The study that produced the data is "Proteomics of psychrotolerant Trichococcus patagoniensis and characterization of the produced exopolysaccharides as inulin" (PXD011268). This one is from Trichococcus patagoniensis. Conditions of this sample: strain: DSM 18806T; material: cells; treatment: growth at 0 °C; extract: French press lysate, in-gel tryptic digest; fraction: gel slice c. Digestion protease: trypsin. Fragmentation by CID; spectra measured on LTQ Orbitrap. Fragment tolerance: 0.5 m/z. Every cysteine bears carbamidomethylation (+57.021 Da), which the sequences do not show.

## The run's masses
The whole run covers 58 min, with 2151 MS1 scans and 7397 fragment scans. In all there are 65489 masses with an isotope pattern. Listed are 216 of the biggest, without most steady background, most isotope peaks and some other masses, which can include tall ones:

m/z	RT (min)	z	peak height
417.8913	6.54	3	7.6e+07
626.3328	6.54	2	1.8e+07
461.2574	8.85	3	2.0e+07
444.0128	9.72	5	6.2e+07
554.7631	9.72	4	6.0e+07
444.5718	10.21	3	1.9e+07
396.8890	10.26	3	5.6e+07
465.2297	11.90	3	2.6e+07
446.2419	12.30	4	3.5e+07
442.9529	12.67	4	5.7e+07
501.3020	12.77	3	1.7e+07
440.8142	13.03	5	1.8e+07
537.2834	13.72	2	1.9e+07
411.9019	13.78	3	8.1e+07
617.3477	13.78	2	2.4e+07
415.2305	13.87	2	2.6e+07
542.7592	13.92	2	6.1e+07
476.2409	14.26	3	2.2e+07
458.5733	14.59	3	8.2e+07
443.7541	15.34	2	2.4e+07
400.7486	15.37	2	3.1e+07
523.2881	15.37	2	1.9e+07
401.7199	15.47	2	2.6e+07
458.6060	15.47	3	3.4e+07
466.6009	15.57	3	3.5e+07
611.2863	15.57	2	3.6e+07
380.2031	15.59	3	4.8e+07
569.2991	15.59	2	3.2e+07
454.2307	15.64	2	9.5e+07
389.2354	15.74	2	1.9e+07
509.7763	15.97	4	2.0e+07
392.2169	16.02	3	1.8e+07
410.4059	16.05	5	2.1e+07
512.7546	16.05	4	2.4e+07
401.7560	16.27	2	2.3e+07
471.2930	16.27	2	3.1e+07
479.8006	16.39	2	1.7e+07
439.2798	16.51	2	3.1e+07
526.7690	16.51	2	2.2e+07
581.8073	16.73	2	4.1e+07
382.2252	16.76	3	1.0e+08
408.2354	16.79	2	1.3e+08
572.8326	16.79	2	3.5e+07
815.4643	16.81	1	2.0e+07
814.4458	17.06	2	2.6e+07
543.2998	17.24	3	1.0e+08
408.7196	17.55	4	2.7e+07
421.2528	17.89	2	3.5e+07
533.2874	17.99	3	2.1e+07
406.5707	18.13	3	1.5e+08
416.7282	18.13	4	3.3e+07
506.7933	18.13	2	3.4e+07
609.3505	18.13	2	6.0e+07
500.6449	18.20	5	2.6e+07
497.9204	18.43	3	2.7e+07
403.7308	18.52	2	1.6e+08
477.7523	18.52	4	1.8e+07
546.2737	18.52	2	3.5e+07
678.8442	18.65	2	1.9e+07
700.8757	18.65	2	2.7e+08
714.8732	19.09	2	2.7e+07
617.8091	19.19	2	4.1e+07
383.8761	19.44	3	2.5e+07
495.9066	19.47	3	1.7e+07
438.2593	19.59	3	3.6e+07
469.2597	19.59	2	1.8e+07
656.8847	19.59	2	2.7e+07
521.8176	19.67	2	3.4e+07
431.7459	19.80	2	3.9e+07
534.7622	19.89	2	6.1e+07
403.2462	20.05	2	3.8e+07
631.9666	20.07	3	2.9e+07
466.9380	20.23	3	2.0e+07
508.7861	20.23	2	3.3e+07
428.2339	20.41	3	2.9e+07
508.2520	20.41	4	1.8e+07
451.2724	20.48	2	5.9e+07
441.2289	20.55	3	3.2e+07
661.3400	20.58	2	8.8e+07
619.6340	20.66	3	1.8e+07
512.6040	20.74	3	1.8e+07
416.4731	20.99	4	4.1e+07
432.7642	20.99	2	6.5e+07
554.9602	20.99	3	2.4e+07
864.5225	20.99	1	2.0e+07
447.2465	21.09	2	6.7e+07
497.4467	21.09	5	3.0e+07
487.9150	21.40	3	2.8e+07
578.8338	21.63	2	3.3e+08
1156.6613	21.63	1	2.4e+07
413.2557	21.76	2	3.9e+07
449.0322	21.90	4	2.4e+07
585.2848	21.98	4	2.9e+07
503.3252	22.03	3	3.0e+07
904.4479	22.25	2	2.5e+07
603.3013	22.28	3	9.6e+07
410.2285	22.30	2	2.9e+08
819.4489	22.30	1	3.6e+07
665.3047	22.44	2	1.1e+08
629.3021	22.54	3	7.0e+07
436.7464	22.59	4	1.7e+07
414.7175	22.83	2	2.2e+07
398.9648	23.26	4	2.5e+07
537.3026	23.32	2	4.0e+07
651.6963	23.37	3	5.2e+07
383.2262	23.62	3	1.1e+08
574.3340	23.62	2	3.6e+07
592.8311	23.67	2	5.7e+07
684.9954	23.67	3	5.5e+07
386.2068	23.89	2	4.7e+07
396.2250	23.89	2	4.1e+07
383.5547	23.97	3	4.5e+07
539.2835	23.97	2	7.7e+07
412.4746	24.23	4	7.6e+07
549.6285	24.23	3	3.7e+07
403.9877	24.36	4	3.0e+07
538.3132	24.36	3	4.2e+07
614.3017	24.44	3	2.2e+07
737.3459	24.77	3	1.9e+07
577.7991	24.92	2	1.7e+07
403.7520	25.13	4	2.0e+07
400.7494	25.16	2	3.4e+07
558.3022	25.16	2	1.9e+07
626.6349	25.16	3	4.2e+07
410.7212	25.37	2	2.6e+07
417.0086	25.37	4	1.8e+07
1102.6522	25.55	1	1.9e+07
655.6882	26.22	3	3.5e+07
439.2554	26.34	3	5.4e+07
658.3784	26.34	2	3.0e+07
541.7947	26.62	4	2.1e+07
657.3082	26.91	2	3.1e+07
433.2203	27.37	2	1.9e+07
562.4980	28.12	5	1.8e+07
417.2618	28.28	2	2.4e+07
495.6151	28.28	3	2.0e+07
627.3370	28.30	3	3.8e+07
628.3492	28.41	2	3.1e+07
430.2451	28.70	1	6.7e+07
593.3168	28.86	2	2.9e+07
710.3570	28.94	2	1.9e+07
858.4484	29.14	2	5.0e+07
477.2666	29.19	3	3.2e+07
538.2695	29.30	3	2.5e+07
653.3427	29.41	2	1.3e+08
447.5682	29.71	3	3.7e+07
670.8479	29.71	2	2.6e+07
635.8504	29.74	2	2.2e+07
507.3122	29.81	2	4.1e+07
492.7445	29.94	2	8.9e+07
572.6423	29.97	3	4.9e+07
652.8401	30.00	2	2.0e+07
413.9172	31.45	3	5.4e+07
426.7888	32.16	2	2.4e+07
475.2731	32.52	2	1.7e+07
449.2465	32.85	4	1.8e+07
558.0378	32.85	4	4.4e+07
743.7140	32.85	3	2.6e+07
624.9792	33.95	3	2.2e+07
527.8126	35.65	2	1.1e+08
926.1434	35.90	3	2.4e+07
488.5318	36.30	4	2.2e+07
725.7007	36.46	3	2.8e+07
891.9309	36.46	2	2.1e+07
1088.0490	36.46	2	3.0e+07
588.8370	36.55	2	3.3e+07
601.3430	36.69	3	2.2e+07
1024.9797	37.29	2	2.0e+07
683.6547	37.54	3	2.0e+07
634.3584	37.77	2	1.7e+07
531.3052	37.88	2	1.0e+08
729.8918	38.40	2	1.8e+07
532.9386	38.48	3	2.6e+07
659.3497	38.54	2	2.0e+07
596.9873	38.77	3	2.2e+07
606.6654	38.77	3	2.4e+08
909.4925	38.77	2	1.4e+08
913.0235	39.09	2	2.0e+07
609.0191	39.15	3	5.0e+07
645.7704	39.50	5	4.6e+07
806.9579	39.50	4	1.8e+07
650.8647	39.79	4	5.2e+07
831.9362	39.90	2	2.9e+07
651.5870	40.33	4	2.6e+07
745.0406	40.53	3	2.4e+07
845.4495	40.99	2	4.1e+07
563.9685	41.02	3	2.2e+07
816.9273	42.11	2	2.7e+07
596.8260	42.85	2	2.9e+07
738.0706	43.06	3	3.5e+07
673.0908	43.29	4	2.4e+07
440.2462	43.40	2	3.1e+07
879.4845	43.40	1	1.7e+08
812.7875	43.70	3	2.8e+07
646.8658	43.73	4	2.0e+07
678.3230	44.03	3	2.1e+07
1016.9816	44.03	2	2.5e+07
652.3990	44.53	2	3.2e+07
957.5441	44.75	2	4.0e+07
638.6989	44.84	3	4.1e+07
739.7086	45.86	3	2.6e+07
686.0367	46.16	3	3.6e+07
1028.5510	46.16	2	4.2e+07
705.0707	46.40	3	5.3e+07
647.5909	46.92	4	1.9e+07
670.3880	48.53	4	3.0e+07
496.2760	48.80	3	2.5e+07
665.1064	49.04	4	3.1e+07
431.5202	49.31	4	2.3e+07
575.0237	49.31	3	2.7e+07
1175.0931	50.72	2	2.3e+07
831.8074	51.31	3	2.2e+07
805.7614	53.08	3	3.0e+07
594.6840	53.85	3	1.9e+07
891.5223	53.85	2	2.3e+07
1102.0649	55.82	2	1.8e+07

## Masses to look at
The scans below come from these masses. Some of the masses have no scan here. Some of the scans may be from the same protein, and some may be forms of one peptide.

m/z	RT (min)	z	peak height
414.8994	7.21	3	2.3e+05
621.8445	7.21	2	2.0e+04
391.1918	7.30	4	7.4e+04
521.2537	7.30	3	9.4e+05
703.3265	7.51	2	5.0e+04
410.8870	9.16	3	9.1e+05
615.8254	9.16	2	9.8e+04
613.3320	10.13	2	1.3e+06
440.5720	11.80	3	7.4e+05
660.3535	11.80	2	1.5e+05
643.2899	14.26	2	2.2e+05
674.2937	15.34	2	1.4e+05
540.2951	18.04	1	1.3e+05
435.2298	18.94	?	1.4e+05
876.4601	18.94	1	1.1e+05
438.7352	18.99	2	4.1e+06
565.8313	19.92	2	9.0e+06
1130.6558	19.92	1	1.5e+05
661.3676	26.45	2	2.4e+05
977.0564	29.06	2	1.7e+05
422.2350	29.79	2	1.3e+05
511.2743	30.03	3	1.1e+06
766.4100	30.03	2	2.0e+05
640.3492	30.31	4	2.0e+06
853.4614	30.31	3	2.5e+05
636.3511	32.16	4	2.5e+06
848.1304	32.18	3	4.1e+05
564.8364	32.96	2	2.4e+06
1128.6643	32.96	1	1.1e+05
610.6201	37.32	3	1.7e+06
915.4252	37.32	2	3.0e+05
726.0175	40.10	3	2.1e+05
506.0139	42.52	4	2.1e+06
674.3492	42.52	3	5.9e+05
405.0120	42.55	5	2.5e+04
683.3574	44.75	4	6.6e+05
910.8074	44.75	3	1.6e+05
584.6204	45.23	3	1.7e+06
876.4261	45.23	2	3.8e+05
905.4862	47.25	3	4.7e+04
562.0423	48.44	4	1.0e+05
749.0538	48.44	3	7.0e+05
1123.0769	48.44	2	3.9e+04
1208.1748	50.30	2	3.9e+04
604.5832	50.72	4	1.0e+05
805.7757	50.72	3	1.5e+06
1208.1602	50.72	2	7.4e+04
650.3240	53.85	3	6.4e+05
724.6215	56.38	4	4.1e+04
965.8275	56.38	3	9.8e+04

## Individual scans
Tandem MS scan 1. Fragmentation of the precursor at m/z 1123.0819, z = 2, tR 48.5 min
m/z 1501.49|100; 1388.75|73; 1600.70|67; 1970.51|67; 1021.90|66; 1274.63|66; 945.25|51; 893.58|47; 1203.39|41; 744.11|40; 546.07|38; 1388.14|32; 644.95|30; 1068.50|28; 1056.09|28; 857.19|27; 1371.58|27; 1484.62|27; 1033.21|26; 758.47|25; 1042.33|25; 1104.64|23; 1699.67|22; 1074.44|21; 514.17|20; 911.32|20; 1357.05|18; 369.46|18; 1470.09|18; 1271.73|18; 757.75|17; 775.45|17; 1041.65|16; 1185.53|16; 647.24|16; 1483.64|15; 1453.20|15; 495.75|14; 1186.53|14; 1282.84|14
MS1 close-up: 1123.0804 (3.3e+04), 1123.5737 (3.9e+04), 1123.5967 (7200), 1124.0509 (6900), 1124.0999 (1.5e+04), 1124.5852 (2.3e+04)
Annotation: 647.24 (y5+), 775.45 (y6+ +Q), 945.25 (y8+ +GI), 1074.44 (y9+ +E), 1203.39 (y10+ +E), 1274.63 (y11+ +A), 1388.75 (y12+ +N), 1501.49 (y13+ +L), 1600.70 (y14+ +V), 1699.67 (y15+ +V), 1021.90 (y18++ +IVM), 546.07 (b5+), 644.95 (b6+ +V), 744.11 (b7+ +V), 857.19 (b8+ +L), 1042.33 (b10+ +NA), 1970.51 (b18+), 1371.58 (y12-NH3+), 1483.64 (y13-H2O+), 1484.62 (y13-NH3+)
Potential peptides:
#1 SDIVMVVLNAEEGIQEQDKK [almost certain]
Source protein: GTPase Der (der, A0A2T5ILJ8)

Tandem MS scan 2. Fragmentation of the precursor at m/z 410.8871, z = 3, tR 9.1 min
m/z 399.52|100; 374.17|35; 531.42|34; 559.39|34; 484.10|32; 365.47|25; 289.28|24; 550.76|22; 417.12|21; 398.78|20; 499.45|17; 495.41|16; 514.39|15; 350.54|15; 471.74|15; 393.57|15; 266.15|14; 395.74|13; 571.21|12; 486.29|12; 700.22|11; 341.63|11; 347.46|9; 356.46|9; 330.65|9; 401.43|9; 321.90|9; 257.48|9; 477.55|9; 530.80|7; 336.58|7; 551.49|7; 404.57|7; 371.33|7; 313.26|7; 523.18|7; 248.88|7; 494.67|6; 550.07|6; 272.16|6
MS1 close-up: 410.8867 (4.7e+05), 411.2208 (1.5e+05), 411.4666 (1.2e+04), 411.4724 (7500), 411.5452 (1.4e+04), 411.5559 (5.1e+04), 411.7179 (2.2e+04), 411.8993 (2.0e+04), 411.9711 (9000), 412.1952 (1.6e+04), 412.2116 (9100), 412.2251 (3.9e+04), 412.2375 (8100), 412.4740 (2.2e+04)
Annotation: 417.12 (y3+ +QNR), 531.42 (y4+ +N), 266.15 (y4++), 330.65 (y5++ +E), 374.17 (y6++ +S), 495.41 (y8++ +EI), 559.39 (y9++ +K), 371.33 (b3+ +IKE), 484.10 (b4+ +I), 571.21 (b5+ +S), 700.22 (b6+ +E), 350.54 (b6++), 471.74 (b8++ +NQ), 341.63 (b6-H2O++), 398.78 (b7-H2O++)
Potential peptides:
#1 IKEISENQNR [almost certain]
Source protein: GTPase Der (der, A0A2T5ILJ8)

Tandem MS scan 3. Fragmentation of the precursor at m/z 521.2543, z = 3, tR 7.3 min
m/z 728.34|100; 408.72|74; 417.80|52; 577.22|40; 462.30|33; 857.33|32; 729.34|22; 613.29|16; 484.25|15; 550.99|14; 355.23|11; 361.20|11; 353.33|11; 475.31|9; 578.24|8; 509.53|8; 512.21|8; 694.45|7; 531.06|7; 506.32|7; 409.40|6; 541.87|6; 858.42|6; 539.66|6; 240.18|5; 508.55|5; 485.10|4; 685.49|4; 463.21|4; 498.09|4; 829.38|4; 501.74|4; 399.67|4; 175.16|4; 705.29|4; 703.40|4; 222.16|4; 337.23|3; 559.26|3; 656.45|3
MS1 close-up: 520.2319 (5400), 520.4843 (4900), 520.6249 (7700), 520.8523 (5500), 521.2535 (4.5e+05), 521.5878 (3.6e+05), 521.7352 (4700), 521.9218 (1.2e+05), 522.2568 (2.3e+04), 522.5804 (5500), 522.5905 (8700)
Annotation: 175.16 (y1+ +R), 361.20 (y3+ +GE), 462.30 (y4+ +T), 577.22 (y5+ +D), 705.29 (y6+ +K), 353.33 (y6++), 417.80 (y7++ +E), 475.31 (y8++ +D), 539.66 (y9++ +E), 703.40 (y12++ +VVE), 355.23 (b3+ +RVV), 484.25 (b4+ +E), 613.29 (b5+ +E), 728.34 (b6+ +D), 857.33 (b7+ +E), 550.99 (b9++ +KD), 559.26 (y5-H2O+), 408.72 (y7-H2O++), 337.23 (b3-H2O+), 463.21 (y4+ isotope), 485.10 (b4+ isotope), 578.24 (y5+ isotope), 729.34 (b6+ isotope), 858.42 (b7+ isotope)
Potential peptides:
#1 RVVEEDEKDTGER [almost certain]
Source protein: 3-dehydroquinate synthase (aroB, A0A2T5IN18)

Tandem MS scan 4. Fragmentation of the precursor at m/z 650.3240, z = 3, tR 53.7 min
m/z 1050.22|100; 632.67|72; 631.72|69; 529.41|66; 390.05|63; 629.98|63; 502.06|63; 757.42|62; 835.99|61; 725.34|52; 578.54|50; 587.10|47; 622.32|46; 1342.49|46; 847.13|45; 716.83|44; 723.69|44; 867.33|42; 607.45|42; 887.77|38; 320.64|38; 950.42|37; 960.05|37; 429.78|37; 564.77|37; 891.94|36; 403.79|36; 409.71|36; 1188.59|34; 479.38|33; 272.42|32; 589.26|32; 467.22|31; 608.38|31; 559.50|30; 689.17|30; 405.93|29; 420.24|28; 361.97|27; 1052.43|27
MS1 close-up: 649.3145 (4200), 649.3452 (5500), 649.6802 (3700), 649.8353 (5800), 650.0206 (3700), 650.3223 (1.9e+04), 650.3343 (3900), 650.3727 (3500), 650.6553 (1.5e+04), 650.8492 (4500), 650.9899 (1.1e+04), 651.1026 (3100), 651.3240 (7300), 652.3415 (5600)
Annotation: nothing assigned
Potential peptides: unidentified

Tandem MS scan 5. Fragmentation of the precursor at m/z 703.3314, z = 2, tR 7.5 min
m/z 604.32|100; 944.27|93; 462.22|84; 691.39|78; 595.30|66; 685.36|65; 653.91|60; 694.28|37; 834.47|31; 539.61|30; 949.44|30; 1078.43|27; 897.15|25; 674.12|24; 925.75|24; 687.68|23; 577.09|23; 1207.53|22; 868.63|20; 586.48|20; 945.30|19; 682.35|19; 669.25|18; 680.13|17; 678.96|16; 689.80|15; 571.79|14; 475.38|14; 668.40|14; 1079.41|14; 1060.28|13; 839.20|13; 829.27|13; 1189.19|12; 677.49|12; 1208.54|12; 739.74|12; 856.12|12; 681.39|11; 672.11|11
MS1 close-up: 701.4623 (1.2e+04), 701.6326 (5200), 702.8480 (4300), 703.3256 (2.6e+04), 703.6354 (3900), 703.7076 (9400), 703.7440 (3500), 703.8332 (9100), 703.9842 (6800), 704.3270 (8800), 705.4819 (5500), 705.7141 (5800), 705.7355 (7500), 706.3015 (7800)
Compared with scan 3, this peptide measures about 156.09 Da lighter. Recurring here: that scan's y4+, y8++ and y9++.
Annotation: 462.22 (y4+), 834.47 (y7+ +EKD), 949.44 (y8+ +D), 475.38 (y8++), 1078.43 (y9+ +E), 539.61 (y9++), 1207.53 (y10+ +E), 604.32 (y10++), 653.91 (y11++ +V), 829.27 (b7+), 944.27 (b8+ +D), 694.28 (prec-H2O++), 945.30 (b8+ isotope), 1079.41 (y9+ isotope), 1208.54 (y10+ isotope)
Potential peptides:
#1 VVEEDEKDTGER [almost certain]
Source protein: 3-dehydroquinate synthase (aroB, A0A2T5IN18)

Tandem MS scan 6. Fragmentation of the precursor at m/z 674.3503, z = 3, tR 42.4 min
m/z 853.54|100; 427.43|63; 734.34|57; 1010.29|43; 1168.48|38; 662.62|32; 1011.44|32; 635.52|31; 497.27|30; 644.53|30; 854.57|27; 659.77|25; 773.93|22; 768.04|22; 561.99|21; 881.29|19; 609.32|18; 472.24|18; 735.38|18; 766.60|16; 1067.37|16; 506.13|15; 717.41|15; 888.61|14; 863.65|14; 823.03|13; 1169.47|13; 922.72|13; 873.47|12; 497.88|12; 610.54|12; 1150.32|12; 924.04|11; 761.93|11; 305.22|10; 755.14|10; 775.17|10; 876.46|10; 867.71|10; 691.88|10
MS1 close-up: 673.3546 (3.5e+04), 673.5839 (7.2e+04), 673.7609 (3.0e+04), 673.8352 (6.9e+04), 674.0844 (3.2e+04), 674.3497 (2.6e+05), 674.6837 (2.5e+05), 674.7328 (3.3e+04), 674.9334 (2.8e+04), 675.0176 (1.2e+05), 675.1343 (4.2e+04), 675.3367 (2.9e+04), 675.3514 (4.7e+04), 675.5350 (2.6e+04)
Annotation: 609.32 (y5+), 305.22 (y5++), 853.54 (y7+ +PF), 427.43 (y7++), 644.53 (y11++), 876.46 (y15++), 734.34 (b6+), 881.29 (b7+ +F), 1010.29 (b8+ +E), 1067.37 (b9+ +G), 1168.48 (b10+ +T), 888.61 (b15++), 924.04 (b16++ +A), 635.52 (y11-H2O++), 823.03 (b14-H2O++), 472.24 (y4+ or b4+), 506.13 (y9++ or b8++), 735.38 (b6+ isotope), 854.57 (y7+ isotope), 1169.47 (b10+ isotope)
Potential peptides:
#1 IRDSFDFEGTPFHLIAR [almost certain]
Source protein: GTPase Der (der, A0A2T5ILJ8)

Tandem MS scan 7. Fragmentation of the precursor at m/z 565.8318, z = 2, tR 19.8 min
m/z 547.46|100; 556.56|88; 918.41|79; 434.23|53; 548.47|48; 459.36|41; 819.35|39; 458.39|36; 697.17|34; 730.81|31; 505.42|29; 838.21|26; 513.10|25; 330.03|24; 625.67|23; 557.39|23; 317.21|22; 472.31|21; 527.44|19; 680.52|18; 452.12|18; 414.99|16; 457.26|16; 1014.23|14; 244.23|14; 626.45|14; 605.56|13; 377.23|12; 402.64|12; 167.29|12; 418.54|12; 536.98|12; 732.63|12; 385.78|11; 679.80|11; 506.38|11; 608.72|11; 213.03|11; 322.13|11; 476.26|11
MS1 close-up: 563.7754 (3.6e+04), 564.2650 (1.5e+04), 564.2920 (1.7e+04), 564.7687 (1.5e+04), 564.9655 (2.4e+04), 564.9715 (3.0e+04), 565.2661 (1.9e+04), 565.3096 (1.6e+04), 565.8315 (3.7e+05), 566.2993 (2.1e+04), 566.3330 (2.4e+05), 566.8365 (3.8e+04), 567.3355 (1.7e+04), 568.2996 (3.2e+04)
Annotation: 377.23 (y3+ +TTR), 434.23 (y4+ +G), 505.42 (y5+ +A), 819.35 (y8+ +SNI), 918.41 (y9+ +V), 213.03 (b2+ +VI), 513.10 (b5+ +VSN), 697.17 (b7+ +IA), 556.56 (prec-H2O++), 506.38 (y5+ isotope)
Potential peptides:
#1 VIVSNIAGTTR [almost certain]
Source protein: GTPase Der (der, A0A2T5ILJ8)

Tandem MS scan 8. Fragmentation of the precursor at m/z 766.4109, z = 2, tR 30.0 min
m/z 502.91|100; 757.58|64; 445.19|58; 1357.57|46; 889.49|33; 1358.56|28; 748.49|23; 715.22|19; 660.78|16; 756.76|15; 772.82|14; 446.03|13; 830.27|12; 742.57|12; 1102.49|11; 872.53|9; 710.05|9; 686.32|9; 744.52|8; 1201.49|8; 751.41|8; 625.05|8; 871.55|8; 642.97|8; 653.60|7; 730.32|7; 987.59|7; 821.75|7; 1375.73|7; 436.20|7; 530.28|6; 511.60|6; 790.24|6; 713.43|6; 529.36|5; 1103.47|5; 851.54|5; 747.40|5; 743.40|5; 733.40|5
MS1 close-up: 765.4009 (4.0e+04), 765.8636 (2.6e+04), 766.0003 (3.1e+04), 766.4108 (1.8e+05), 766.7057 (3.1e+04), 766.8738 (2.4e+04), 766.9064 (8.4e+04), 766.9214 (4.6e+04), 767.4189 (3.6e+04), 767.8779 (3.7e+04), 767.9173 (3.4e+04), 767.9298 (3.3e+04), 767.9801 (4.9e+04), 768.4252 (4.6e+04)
Annotation: 790.24 (y7+), 889.49 (y8+ +V), 445.19 (y8++), 502.91 (y9++ +D), 710.05 (y13++), 1357.57 (b13+), 529.36 (y4-H2O+), 530.28 (y4-NH3+), 686.32 (y6-NH3+), 871.55 (y8-H2O+), 436.20 (y8-H2O++), 1102.49 (y10-NH3+), 1201.49 (y11-NH3+), 625.05 (b6-H2O+), 757.58 (prec-H2O++), 1103.47 (y10-NH3+ isotope), 1358.56 (b13+ isotope)
Potential peptides:
#1 ISIVDDVSGVTRDR [highly likely]
Source protein: GTPase Der (der, A0A2T5ILJ8)

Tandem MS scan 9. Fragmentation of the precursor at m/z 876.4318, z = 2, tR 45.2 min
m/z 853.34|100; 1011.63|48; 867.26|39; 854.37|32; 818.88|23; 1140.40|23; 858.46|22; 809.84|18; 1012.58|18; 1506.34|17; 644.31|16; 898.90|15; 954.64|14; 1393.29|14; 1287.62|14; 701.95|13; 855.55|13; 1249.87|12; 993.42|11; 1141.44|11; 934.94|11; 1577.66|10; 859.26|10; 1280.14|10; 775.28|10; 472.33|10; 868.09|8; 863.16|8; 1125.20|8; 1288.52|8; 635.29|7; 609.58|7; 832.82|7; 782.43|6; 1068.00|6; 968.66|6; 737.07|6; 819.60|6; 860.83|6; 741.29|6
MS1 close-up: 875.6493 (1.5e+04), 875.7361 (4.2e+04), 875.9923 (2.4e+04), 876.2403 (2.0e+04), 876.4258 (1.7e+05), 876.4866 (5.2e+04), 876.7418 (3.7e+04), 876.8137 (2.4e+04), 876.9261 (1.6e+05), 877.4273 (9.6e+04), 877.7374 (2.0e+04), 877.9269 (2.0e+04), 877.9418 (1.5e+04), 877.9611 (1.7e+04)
Compared with scan 6, the neutral mass is about 269.18 Da lighter. Shared peaks include scan 6's y7+ and y11++. Moved by the same mass: that scan's b8+ to 741.29 (b6+ here).
Annotation: 472.33 (y4+), 853.34 (y7+ +PFH), 954.64 (y8+ +T), 1011.63 (y9+ +G), 1140.40 (y10+ +E), 1287.62 (y11+ +F), 644.31 (y11++), 701.95 (y12++ +D), 775.28 (y13++ +F), 818.88 (y14++ +S), 741.29 (b6+), 1280.14 (b11+), 1393.29 (b12+ +L), 1506.34 (b13+ +I), 1577.66 (b14+ +A), 993.42 (y9-H2O+), 635.29 (y11-H2O++), 809.84 (y14-H2O++), 1125.20 (b10-H2O+), 867.26 (prec-H2O++), 854.37 (y7+ isotope), 1012.58 (y9+ isotope), 1141.44 (y10+ isotope), 1288.52 (y11+ isotope)
Potential peptides:
#1 DSFDFEGTPFHLIAR [almost certain]
Source protein: GTPase Der (der, A0A2T5ILJ8)

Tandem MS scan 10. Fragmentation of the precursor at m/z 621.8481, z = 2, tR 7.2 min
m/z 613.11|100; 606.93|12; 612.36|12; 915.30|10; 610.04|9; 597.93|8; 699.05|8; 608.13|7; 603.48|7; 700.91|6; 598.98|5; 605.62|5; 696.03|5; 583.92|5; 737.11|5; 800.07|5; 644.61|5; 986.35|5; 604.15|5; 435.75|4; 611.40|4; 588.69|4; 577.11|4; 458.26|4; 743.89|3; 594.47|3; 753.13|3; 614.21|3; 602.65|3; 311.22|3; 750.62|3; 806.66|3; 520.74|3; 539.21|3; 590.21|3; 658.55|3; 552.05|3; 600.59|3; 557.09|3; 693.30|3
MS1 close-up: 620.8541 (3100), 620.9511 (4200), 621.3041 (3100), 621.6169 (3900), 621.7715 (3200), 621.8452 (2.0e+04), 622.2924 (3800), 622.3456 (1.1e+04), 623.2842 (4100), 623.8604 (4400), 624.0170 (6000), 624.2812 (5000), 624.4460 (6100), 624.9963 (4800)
Annotation: 915.30 (y10+), 311.22 (b3-NH3+), 613.11 (prec-H2O++)
Potential peptides:
#1 QKAPGSTVAGQAK [about even]
Source protein: Phosphate acetyltransferase (C8U37_12332, A0A2T5IBR3), if the peptide is right

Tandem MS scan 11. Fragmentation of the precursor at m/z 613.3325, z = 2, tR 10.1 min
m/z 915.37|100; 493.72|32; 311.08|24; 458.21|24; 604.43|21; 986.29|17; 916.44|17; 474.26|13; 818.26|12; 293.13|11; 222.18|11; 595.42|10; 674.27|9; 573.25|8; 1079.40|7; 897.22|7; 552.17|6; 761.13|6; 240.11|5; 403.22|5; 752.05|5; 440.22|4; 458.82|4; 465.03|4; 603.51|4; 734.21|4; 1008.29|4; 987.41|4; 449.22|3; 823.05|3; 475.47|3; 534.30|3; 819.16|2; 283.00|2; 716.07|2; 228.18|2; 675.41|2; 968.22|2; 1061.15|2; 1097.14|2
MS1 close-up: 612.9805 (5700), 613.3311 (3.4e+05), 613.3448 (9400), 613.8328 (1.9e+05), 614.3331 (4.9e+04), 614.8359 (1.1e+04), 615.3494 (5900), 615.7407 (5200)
Annotation: 403.22 (y4+), 474.26 (y5+ +A), 573.25 (y6+ +V), 674.27 (y7+ +T), 761.13 (y8+ +S), 818.26 (y9+ +G), 915.37 (y10+ +P), 458.21 (y10++), 986.29 (y11+ +A), 493.72 (y11++), 240.11 (b2+ +[Gln->pyro-Glu]-QK), 311.08 (b3+ +A), 465.03 (b5+ +PG), 552.17 (b6+ +S), 1008.29 (b11+), 1079.40 (b12+ +A), 897.22 (y10-H2O+), 222.18 (b2-H2O+), 293.13 (b3-H2O+), 534.30 (b6-H2O+), 734.21 (b8-H2O+), 283.00 (a3+), 604.43 (prec-H2O++), 675.41 (y7+ isotope), 819.16 (y9+ isotope), 916.44 (y10+ isotope), 987.41 (y11+ isotope)
Potential peptides:
#1 [Gln->pyro-Glu]-QKAPGSTVAGQAK [almost certain]
Source protein: Phosphate acetyltransferase (C8U37_12332, A0A2T5IBR3)

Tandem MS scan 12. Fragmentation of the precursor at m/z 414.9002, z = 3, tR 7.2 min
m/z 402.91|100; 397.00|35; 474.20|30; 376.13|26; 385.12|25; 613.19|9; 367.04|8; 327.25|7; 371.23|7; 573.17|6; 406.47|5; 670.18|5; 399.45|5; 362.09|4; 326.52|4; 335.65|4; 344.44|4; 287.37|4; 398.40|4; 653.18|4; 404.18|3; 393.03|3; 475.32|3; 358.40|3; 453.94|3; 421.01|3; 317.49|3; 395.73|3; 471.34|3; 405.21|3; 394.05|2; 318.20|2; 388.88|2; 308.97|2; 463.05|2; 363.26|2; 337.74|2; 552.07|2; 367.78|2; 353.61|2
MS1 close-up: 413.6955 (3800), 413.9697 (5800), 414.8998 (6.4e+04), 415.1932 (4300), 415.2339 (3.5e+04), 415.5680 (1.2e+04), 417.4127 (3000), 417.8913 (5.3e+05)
Against scan 11, this peptide measures about 17.03 Da heavier. Shared peaks include scan 11's y4+, y5+ and y6+.
Annotation: 402.91 (y4+), 474.20 (y5+ +A), 573.17 (y6+ +V), 670.18 (b7+), 376.13 (b8-H2O++), 385.12 (b8++ or y4-H2O+), 475.32 (y5+ isotope)
Potential peptides:
#1 QKAPGSTVAGQAK [highly likely]
Source protein: Phosphate acetyltransferase (C8U37_12332, A0A2T5IBR3)

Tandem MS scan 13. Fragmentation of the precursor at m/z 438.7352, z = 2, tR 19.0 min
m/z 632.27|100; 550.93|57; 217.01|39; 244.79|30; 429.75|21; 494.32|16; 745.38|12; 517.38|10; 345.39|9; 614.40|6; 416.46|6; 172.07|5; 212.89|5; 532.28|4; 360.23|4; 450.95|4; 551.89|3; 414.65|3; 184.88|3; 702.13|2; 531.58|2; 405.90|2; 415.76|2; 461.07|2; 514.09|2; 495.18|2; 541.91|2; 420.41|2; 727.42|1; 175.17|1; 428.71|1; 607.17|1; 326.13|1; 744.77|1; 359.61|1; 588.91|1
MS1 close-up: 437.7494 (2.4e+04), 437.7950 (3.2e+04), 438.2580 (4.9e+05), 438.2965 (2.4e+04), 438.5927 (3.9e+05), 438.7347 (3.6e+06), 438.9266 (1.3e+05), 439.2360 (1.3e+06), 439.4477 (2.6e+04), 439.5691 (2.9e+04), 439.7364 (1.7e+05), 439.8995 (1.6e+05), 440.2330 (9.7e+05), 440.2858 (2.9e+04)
Annotation: 345.39 (y3+ +GIR), 517.38 (y5+ +TA), 632.27 (y6+ +D), 745.38 (y7+ +I), 244.79 (b2+ +MI), 360.23 (b3+ +D), 461.07 (b4+ +T), 532.28 (b5+ +A), 702.13 (b7+ +GI), 614.40 (y6-H2O+), 514.09 (b5-H2O+), 217.01 (a2+), 429.75 (prec-H2O++)
Potential peptides:
#1 MIDTAGIR [almost certain]
Source protein: GTPase Der (der, A0A2T5ILJ8)

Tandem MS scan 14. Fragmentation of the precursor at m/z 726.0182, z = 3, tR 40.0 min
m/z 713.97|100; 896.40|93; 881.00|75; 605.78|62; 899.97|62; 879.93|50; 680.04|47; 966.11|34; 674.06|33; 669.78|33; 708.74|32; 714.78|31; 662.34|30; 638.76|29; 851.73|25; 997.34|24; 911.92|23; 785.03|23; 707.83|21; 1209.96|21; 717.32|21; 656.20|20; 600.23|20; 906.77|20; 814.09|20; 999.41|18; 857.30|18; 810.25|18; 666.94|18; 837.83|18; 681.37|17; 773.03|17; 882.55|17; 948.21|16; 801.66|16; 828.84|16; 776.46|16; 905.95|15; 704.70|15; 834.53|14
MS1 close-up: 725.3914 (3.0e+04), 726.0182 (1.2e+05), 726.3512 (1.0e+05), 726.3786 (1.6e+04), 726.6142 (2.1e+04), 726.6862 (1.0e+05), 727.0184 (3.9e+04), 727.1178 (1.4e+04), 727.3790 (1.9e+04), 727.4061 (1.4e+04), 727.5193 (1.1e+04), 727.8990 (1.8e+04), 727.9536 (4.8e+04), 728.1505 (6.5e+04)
Annotation: 999.41 (y9+), 605.78 (y11++ +PN), 669.78 (y12++ +Q), 638.76 (b11++)
Potential peptides:
#1 TAEM[Oxidation]FEIQPNVALM[Oxidation]SFSTK [about even]
Source protein: Phosphate acetyltransferase (C8U37_12332, A0A2T5IBR3), if the peptide is right

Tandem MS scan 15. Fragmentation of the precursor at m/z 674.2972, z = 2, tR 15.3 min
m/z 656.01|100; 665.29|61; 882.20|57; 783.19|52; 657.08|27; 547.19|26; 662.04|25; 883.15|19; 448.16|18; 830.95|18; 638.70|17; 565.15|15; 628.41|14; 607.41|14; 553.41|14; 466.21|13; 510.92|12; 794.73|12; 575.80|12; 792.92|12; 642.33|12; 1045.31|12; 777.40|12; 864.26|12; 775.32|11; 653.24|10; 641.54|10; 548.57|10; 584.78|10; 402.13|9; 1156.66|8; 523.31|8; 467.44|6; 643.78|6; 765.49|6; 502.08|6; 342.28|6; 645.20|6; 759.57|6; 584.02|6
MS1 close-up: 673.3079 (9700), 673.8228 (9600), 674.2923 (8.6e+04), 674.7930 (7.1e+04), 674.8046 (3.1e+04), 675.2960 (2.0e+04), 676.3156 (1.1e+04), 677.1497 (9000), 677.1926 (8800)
Annotation: 783.19 (y6+), 523.31 (y8++ +YV), 565.15 (b6+), 547.19 (b6-H2O+), 448.16 (y3-H2O+ or b5-H2O+), 466.21 (y3+ or b5+), 864.26 (b9-H2O+ or y7-H2O+), 882.20 (y7+ or b9+), 1045.31 (y8+ or b10+), 665.29 (prec-H2O++)
Potential peptides:
#1 GSGTYVDDSYQR [almost certain]
Source protein: GntR family transcriptional regulator (C8U37_10419, A0A2T5INH6)

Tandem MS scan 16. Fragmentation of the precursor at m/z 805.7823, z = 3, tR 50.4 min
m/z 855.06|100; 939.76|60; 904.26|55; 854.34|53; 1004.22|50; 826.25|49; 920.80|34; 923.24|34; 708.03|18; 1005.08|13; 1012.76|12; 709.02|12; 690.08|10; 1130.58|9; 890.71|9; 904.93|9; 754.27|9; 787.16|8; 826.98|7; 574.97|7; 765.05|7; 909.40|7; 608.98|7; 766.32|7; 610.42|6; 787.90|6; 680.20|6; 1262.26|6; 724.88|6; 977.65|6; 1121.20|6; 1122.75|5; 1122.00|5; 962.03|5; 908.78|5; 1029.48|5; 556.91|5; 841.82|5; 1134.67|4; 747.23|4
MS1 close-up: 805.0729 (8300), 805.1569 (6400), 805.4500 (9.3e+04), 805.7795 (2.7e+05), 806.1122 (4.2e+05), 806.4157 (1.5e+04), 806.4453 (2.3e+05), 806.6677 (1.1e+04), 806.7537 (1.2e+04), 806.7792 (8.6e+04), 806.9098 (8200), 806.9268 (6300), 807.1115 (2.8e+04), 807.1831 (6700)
Annotation: 690.08 (y6+), 787.16 (y7+ +P), 1029.48 (y9+ +NK), 826.25 (y15++), 854.34 (y16++ +G), 904.26 (y17++ +V), 939.76 (y18++ +A), 1004.22 (y19++ +E), 1134.67 (y22++ +GGF), 608.98 (b6+), 708.03 (b7+ +V), 765.05 (b8+ +G), 747.23 (b8-H2O+)
Potential peptides:
#1 FGGFEAVGPILQGLNKPISDLSR [highly likely]
Source protein: Phosphate acetyltransferase (C8U37_12332, A0A2T5IBR3)

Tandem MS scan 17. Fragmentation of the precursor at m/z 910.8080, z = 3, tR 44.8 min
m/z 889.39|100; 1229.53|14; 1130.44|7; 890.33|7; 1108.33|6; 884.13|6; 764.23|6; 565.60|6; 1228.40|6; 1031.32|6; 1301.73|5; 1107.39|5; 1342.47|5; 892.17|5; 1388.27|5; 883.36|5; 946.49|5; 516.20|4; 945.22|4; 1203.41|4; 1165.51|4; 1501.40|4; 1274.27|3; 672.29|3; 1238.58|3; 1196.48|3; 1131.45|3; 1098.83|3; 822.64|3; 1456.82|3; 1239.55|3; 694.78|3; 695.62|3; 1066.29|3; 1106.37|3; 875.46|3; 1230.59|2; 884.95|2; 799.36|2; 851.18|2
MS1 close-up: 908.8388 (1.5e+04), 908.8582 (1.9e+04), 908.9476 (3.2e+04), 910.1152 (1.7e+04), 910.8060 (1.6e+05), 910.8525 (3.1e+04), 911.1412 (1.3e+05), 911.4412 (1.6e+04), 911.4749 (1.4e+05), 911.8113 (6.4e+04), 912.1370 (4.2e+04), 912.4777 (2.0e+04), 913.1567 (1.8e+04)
Compared with scan 1, the neutral mass is about 485.25 Da heavier. Recurring here: that scan's y8+, y10+, y11+, y12+ and y13+. Moved by the same mass: scan 1's b5+ to 1031.32 (b9+ here), b6+ to 1130.44 (b10+ here), b7+ to 1229.53 (b11+ here), b8+ to 1342.47 (b12+ here).
Annotation: 945.22 (y8+), 1203.41 (y10+ +EE), 1274.27 (y11+ +A), 1388.27 (y12+ +N), 694.78 (y12++), 1501.40 (y13+ +L), 1031.32 (b9+), 516.20 (b9++), 1130.44 (b10+ +V), 565.60 (b10++), 1229.53 (b11+ +V), 1342.47 (b12+ +L), 764.23 (b14++ +NA), 1228.40 (b22++), 1131.45 (b10+ isotope), 1230.59 (b11+ isotope)
Potential peptides:
#1 AIERSDIVM[Oxidation]VVLNAEEGIQEQDKK [almost certain]
Source protein: GTPase Der (der, A0A2T5ILJ8)

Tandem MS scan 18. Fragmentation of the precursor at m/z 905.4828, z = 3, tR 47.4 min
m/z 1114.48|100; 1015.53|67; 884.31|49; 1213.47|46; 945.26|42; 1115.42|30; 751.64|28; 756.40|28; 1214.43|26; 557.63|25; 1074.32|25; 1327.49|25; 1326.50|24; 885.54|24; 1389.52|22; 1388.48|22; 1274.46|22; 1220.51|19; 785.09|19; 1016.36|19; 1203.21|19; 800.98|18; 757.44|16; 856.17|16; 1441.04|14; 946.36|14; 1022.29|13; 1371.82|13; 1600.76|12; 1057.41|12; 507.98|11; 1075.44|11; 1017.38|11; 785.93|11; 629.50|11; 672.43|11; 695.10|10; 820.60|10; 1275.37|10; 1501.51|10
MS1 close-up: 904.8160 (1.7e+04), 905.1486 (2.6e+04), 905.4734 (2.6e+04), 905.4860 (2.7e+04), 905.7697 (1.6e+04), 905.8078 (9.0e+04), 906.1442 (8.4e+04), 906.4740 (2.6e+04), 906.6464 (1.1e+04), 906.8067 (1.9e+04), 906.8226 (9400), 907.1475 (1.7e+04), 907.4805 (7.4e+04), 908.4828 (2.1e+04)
Compared with scan 17, this peptide measures about 15.98 Da lighter. Recurring here: that scan's y8+, y10+, y11+, y12+, y12++ and y13+. Moved by the same mass, divided by the ion's charge: that scan's b9+ to 1015.53, b9++ to 507.98, b10+ to 1114.48, b10++ to 557.63, b11+ to 1213.47.
Annotation: 945.26 (y8+), 1074.32 (y9+ +E), 1203.21 (y10+ +E), 1274.46 (y11+ +A), 1388.48 (y12+ +N), 695.10 (y12++), 1501.51 (y13+ +L), 751.64 (y13++), 1600.76 (y14+ +V), 800.98 (y14++), 1022.29 (y18++), 785.09 (b7+), 884.31 (b8+ +V), 1015.53 (b9+ +M), 507.98 (b9++), 1114.48 (b10+ +V), 557.63 (b10++), 1213.47 (b11+ +V), 1326.50 (b12+ +L), 756.40 (b14++ +NA), 820.60 (b15++ +E), 1220.51 (b22++), 1057.41 (y9-NH3+), 785.93 (b7+ isotope), 946.36 (y8+ isotope), 1016.36 (b9+ isotope), 1075.44 (y9+ isotope), 1115.42 (b10+ isotope), 1214.43 (b11+ isotope), 1275.37 (y11+ isotope), 1327.49 (b12+ isotope), 1389.52 (y12+ isotope)
Potential peptides:
#1 AIERSDIVMVVLNAEEGIQEQDKK [almost certain]
Source protein: GTPase Der (der, A0A2T5ILJ8)

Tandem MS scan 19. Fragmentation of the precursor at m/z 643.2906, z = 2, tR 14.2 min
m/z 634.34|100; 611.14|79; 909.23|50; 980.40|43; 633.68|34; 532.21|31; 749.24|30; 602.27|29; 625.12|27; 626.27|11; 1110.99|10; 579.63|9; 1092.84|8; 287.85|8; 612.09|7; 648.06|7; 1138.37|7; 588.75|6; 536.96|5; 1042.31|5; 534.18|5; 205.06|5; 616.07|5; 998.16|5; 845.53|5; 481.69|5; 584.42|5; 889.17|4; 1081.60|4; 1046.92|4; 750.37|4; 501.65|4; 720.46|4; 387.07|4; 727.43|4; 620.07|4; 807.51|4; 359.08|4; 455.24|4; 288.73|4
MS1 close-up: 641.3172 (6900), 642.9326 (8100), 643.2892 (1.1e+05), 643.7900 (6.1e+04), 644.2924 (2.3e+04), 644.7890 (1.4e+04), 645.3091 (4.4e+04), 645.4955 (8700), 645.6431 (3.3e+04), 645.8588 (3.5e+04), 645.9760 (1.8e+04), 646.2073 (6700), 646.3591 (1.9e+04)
Annotation: 387.07 (y3+ +VLR), 534.18 (y4+ +M[Oxidation]), 648.06 (y5+ +N), 749.24 (y6+ +T), 909.23 (y7+ +C), 455.24 (y7++), 980.40 (y8+ +A), 1138.37 (y10+ +GT), 205.06 (b2+ +M[Oxidation]G), 536.96 (b5+ +TAC), 998.16 (b9+), 1110.99 (b10+ +L), 532.21 (y9-H2O++), 359.08 (b4-H2O+), 620.07 (b6-H2O+), 634.34 (prec-H2O++), 750.37 (y6+ isotope)
Potential peptides:
#1 M[Oxidation]GTACTNM[Oxidation]VLR [almost certain]
Source protein: 4-hydroxy-tetrahydrodipicolinate reductase (dapB, A0A2T5ILL8)

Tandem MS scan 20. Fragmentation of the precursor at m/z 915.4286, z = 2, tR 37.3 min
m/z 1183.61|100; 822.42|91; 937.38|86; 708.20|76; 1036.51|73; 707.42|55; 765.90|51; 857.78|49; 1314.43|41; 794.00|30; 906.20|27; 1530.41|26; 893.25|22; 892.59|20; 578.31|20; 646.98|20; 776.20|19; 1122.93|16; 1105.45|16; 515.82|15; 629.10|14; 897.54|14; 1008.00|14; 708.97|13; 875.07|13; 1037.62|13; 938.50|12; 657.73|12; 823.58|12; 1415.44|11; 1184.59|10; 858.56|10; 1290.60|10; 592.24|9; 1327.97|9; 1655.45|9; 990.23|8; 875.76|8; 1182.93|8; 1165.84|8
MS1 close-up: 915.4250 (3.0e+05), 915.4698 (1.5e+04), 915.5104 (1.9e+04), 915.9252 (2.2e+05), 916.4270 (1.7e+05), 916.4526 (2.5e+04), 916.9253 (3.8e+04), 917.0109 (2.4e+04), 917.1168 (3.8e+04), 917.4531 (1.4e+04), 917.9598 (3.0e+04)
Annotation: 578.31 (y5+), 707.42 (y6+ +E), 937.38 (y8+ +DD), 1036.51 (y9+ +V), 1183.61 (y10+ +F), 592.24 (y10++), 1314.43 (y11+ +M), 657.73 (y11++), 1415.44 (y12+ +T), 708.20 (y12++), 1530.41 (y13+ +D), 765.90 (y13++), 857.78 (y15++ +AI), 646.98 (b6+), 794.00 (b7+ +F), 893.25 (b8+ +V), 1655.45 (b15+), 629.10 (b6-H2O+), 776.20 (b7-H2O+), 990.23 (b9-H2O+), 1105.45 (b10-H2O+), 822.42 (y7+ or y14++), 906.20 (prec-H2O++), 938.50 (y8+ isotope), 1037.62 (y9+ isotope), 1184.59 (y10+ isotope)
Potential peptides:
#1 DAIDTMFVDDEGAKFR [almost certain]
Source protein: GTPase Der (der, A0A2T5ILJ8)

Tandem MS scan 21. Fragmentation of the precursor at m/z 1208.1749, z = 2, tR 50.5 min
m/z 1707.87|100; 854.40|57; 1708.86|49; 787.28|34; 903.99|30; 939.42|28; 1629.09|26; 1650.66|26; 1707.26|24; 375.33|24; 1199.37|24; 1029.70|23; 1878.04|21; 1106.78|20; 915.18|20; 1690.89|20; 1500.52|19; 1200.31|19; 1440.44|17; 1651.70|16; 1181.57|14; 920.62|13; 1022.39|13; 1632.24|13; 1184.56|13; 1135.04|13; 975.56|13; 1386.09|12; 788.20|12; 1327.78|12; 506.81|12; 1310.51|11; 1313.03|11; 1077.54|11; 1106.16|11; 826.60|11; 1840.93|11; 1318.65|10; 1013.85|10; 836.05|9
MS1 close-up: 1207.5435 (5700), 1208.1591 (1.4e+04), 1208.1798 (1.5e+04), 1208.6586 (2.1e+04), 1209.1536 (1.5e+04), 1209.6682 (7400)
The same neutral mass as scan 16, in a different charge state and at about the same time. The peaks in common include that scan's y7+, y9+, y16++, y17++ and y18++.
Annotation: 375.33 (y3+ +LSR), 787.28 (y7+), 915.18 (y8+ +K), 1029.70 (y9+ +N), 1327.78 (y12+ +QGL), 1440.44 (y13+ +L), 1650.66 (y15+ +PI), 1707.87 (y16+ +G), 854.40 (y16++), 903.99 (y17++ +V), 1878.04 (y18+ +A), 939.42 (y18++), 1106.16 (y21++ +GFE), 975.56 (b10+), 1500.52 (b15+), 1181.57 (y11-H2O+), 1310.51 (y12-NH3+), 1690.89 (y16-NH3+), 1077.54 (y20++ or b21++), 788.20 (y7+ isotope), 1651.70 (y15+ isotope), 1708.86 (y16+ isotope)
Potential peptides:
#1 FGGFEAVGPILQGLNKPISDLSR [highly likely]
Source protein: Phosphate acetyltransferase (C8U37_12332, A0A2T5IBR3)

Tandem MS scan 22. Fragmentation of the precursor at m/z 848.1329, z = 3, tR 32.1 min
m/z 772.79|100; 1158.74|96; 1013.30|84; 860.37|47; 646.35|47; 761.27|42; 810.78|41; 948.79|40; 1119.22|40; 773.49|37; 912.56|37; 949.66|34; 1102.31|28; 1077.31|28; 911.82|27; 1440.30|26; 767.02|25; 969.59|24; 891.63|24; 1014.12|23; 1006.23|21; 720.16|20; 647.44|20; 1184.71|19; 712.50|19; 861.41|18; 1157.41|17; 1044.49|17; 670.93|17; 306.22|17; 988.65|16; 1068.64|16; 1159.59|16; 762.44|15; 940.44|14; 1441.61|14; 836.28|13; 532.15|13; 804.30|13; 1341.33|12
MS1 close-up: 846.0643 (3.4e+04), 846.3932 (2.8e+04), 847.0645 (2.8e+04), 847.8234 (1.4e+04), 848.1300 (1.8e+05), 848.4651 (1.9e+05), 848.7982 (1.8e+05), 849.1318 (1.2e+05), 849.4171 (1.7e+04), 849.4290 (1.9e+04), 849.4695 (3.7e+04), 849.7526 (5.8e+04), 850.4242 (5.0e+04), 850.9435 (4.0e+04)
Annotation: 306.22 (y2+ +MR), 532.15 (y4+ +PE), 646.35 (y5+ +N), 761.27 (y6+ +D), 860.37 (y7+ +V), 988.65 (y8+ +K), 1102.31 (y9+ +N), 911.82 (y16++), 969.59 (y17++ +D), 1013.30 (y18++ +S), 1077.31 (y19++ +Q), 1158.74 (y20++ +Y), 772.79 (y20+++), 810.78 (y21+++ +L), 720.16 (b6+), 1044.49 (b9+ +KPV), 1157.41 (b10+ +I), 891.63 (b16++), 948.79 (b17++ +D), 1006.23 (b18++ +N), 1119.22 (b20++ +PE), 1184.71 (b21++ +M), 940.44 (b17-NH3++ or b17-H2O++), 647.44 (y5+ isotope), 762.44 (y6+ isotope), 861.41 (y7+ isotope)
Potential peptides:
#1 ILYQSDKPVILAVNKVDNPEMR [almost certain]
Source protein: GTPase Der (der, A0A2T5ILJ8)

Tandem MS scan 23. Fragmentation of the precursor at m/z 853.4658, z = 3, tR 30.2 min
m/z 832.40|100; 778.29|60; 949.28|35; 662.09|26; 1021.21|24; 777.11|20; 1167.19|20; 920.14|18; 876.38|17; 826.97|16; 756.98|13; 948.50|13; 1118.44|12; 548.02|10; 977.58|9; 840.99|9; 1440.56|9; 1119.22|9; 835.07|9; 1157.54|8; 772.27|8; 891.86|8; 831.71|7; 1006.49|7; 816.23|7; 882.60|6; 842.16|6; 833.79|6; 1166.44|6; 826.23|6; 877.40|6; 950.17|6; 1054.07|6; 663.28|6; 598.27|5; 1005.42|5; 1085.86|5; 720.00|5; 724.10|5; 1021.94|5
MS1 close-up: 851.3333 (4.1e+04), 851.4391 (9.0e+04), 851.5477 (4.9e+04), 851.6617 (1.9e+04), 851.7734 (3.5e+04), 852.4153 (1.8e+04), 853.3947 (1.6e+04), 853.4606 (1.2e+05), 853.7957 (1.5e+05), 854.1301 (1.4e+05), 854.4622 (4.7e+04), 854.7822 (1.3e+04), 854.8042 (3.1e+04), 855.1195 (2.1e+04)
Compared with scan 22, the neutral mass is about 16.00 Da heavier. Shared peaks include that scan's b6+, b10+ and b17++. Shifted by that mass: that scan's y4+ to 548.02, y5+ to 662.09, y6+ to 777.11, y7+ to 876.38, y9+ to 1118.44.
Annotation: 548.02 (y4+), 662.09 (y5+ +N), 777.11 (y6+ +D), 876.38 (y7+ +V), 1118.44 (y9+ +NK), 920.14 (y16++), 977.58 (y17++ +D), 1021.21 (y18++ +S), 1166.44 (y20++ +YQ), 720.00 (b6+), 1157.54 (b10+), 1440.56 (b13+ +LAV), 949.28 (b17++), 778.29 (b14++ or y20+++), 663.28 (y5+ isotope), 877.40 (y7+ isotope)
Potential peptides:
#1 ILYQSDKPVILAVNKVDNPEM[Oxidation]R [almost certain]
Source protein: GTPase Der (der, A0A2T5ILJ8)

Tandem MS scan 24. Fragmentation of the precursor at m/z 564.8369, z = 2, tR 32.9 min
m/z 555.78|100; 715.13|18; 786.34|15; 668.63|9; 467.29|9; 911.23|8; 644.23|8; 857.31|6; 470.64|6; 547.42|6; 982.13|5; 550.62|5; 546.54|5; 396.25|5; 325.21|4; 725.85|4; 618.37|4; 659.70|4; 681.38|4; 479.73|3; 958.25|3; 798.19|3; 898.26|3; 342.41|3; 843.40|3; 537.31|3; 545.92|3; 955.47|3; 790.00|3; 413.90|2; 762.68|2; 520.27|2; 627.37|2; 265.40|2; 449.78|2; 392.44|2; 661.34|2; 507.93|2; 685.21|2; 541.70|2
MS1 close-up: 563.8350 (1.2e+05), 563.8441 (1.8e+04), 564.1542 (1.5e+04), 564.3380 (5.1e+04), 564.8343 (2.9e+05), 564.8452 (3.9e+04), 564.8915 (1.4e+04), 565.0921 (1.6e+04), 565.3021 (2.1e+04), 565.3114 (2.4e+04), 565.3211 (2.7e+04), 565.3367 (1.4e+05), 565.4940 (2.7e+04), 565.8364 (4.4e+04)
Annotation: 644.23 (y6+), 715.13 (y7+ +A), 786.34 (y8+ +A), 857.31 (y9+ +A), 958.25 (y10+ +T), 479.73 (y10++), 413.90 (b5+), 798.19 (b9+), 911.23 (b10+ +L), 555.78 (prec-H2O++)
Potential peptides:
#1 LGTAAAIEALAK [almost certain]
Source protein: 3-dehydroquinate synthase (aroB, A0A2T5IN18)

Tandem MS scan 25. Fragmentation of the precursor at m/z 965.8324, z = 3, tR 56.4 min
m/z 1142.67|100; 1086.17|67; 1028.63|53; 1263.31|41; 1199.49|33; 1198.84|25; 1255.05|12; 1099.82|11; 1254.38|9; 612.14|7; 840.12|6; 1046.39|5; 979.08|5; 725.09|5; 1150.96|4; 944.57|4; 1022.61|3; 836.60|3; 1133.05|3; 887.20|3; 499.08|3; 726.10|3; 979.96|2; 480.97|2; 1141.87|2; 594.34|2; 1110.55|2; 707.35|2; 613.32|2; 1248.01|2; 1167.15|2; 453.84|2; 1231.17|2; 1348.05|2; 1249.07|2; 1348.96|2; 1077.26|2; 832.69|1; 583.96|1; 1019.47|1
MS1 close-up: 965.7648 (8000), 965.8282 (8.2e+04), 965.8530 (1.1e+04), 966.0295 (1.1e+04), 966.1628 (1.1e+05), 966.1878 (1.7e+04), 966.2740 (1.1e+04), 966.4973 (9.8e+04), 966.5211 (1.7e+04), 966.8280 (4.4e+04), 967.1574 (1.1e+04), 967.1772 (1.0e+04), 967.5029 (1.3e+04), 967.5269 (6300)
Annotation: 944.57 (y16++), 1028.63 (y18++ +PA), 1086.17 (y19++ +D), 1142.67 (y20++ +I), 1199.49 (y21++ +I), 1263.31 (y22++ +Q), 499.08 (b5+), 612.14 (b6+ +I), 725.09 (b7+ +I), 840.12 (b8+ +D), 1255.05 (y22-NH3++), 480.97 (b5-H2O+), 613.32 (b6+ isotope), 726.10 (b7+ isotope)
Potential peptides:
#1 LSGIQIIDPADYAELDEM[Oxidation]VASFVARR [highly likely]
Source protein: Phosphate acetyltransferase (C8U37_12332, A0A2T5IBR3)

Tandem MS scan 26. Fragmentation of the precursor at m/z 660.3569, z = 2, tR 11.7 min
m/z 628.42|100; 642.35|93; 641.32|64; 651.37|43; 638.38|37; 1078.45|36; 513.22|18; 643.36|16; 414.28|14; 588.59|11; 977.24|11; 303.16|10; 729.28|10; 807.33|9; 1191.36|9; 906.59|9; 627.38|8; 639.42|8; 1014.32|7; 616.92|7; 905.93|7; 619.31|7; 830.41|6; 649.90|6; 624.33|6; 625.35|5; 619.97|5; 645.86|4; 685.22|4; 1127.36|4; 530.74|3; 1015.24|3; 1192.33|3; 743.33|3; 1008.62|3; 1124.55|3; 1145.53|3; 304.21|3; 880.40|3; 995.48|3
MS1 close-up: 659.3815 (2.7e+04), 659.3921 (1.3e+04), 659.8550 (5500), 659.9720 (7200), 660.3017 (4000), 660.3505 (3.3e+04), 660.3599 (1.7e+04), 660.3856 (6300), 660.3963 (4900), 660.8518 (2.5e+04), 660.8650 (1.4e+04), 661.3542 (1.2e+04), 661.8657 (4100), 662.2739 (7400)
Annotation: 414.28 (y4+), 513.22 (y5+ +V), 642.35 (y6+ +E), 729.28 (y7+ +S), 830.41 (y8+ +T), 977.24 (y9+ +M[Oxidation]), 1078.45 (y10+ +T), 1191.36 (y11+ +I), 807.33 (b7+), 906.59 (b8+ +V), 1145.53 (b11+ +PAA), 624.33 (y6-H2O+), 530.74 (y10-H2O++), 651.37 (prec-H2O++), 643.36 (y6+ isotope), 1192.33 (y11+ isotope)
Potential peptides:
#1 KITM[Oxidation]TSEVPAAR [almost certain]
Source protein: Homoserine kinase (thrB, A0A2T5IR07)

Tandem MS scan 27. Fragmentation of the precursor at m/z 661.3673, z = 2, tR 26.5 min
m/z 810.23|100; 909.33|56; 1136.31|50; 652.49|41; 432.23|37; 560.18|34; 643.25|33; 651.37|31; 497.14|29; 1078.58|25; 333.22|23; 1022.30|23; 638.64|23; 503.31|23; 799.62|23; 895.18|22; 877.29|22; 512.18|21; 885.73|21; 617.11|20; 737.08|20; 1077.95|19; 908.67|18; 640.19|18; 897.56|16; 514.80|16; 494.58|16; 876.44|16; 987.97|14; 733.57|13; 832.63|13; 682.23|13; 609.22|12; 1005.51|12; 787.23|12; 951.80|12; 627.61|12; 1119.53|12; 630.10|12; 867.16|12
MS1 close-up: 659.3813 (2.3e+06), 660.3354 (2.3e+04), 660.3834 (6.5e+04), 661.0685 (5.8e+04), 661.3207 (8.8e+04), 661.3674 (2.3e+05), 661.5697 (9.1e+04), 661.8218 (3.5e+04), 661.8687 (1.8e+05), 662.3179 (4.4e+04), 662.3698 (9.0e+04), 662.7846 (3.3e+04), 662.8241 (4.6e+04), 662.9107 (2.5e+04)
Annotation: 682.23 (y5+), 810.23 (y7+ +GA), 909.33 (y8+ +V), 1022.30 (y9+ +L), 1136.31 (y10+ +N), 512.18 (b5+), 640.19 (b7+ +GA), 787.23 (b8+ +F), 652.49 (prec-H2O++)
Potential peptides:
#1 GKNLVGAFYQPK [almost certain]
Source protein: 3-dehydroquinate synthase (aroB, A0A2T5IN18)

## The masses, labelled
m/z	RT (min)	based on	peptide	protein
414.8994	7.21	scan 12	QKAPGSTVAGQAK	Phosphate acetyltransferase (A0A2T5IBR3)
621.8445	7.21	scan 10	QKAPGSTVAGQAK (uncertain)	Phosphate acetyltransferase (A0A2T5IBR3), if the peptide is right
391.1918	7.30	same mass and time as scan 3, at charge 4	RVVEEDEKDTGER	aroB
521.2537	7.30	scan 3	RVVEEDEKDTGER	aroB
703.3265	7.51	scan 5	VVEEDEKDTGER	aroB
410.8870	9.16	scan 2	IKEISENQNR	der
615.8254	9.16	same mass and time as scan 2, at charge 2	IKEISENQNR	der
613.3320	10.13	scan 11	[Gln->pyro-Glu]-QKAPGSTVAGQAK	Phosphate acetyltransferase (A0A2T5IBR3)
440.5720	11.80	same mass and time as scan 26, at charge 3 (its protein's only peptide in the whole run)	KITM[Oxidation]TSEVPAAR	thrB (rests on one peptide)
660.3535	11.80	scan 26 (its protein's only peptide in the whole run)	KITM[Oxidation]TSEVPAAR	thrB (rests on one peptide)
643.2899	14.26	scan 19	M[Oxidation]GTACTNM[Oxidation]VLR	dapB
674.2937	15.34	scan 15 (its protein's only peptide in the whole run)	GSGTYVDDSYQR	GntR family transcriptional regulator (A0A2T5INH6) (rests on one peptide)
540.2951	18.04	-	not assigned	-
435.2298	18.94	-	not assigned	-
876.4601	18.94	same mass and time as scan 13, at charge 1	MIDTAGIR	der
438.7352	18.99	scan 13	MIDTAGIR	der
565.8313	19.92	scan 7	VIVSNIAGTTR	der
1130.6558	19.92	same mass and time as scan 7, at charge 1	VIVSNIAGTTR	der
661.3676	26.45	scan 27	GKNLVGAFYQPK	aroB
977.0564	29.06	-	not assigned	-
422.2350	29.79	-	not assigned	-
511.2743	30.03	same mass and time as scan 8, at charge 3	ISIVDDVSGVTRDR	der
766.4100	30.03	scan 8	ISIVDDVSGVTRDR	der
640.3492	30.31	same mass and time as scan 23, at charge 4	ILYQSDKPVILAVNKVDNPEM[Oxidation]R	der
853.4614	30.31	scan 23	ILYQSDKPVILAVNKVDNPEM[Oxidation]R	der
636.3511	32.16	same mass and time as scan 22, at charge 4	ILYQSDKPVILAVNKVDNPEMR	der
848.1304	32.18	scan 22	ILYQSDKPVILAVNKVDNPEMR	der
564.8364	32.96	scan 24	LGTAAAIEALAK	aroB
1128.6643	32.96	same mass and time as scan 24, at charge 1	LGTAAAIEALAK	aroB
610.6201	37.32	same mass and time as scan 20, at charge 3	DAIDTMFVDDEGAKFR	der
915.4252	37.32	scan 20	DAIDTMFVDDEGAKFR	der
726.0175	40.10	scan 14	TAEM[Oxidation]FEIQPNVALM[Oxidation]SFSTK (uncertain)	Phosphate acetyltransferase (A0A2T5IBR3), if the peptide is right
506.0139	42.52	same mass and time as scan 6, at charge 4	IRDSFDFEGTPFHLIAR	der
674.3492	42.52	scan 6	IRDSFDFEGTPFHLIAR	der
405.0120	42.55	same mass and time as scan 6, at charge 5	IRDSFDFEGTPFHLIAR	der
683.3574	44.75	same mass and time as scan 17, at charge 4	AIERSDIVM[Oxidation]VVLNAEEGIQEQDKK	der
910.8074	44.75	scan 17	AIERSDIVM[Oxidation]VVLNAEEGIQEQDKK	der
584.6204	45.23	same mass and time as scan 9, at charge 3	DSFDFEGTPFHLIAR	der
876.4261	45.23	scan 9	DSFDFEGTPFHLIAR	der
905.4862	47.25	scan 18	AIERSDIVMVVLNAEEGIQEQDKK	der
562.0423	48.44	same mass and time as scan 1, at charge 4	SDIVMVVLNAEEGIQEQDKK	der
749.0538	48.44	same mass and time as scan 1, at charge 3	SDIVMVVLNAEEGIQEQDKK	der
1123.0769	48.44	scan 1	SDIVMVVLNAEEGIQEQDKK	der
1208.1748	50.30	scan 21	FGGFEAVGPILQGLNKPISDLSR	Phosphate acetyltransferase (A0A2T5IBR3)
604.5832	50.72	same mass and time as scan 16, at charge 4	FGGFEAVGPILQGLNKPISDLSR	Phosphate acetyltransferase (A0A2T5IBR3)
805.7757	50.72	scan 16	FGGFEAVGPILQGLNKPISDLSR	Phosphate acetyltransferase (A0A2T5IBR3)
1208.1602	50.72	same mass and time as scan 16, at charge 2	FGGFEAVGPILQGLNKPISDLSR	Phosphate acetyltransferase (A0A2T5IBR3)
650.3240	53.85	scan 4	not assigned	-
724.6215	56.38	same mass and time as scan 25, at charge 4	LSGIQIIDPADYAELDEM[Oxidation]VASFVARR	Phosphate acetyltransferase (A0A2T5IBR3)
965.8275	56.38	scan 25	LSGIQIIDPADYAELDEM[Oxidation]VASFVARR	Phosphate acetyltransferase (A0A2T5IBR3)

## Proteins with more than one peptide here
- Scans 1, 2, 6, 7, 8, 9, 13, 17, 18, 20, 22 and 23: 10 peptides of GTPase Der (der, A0A2T5ILJ8). These scans cover residues 28-41, 106-127, 201-235, 255-278, 344-353 and 418-434 of its 437 residues.
- Scans 3, 5, 24 and 27: 4 peptides of 3-dehydroquinate synthase (aroB, A0A2T5IN18). These scans cover residues 151-162, 227-239 and 286-297 of its 357 residues.
- Scans 11, 12, 16, 21 and 25: 3 peptides of Phosphate acetyltransferase (C8U37_12332, A0A2T5IBR3). These scans cover residues 100-125, 286-298 and 318-340 of its 361 residues. Scans 10 and 14 may belong here too.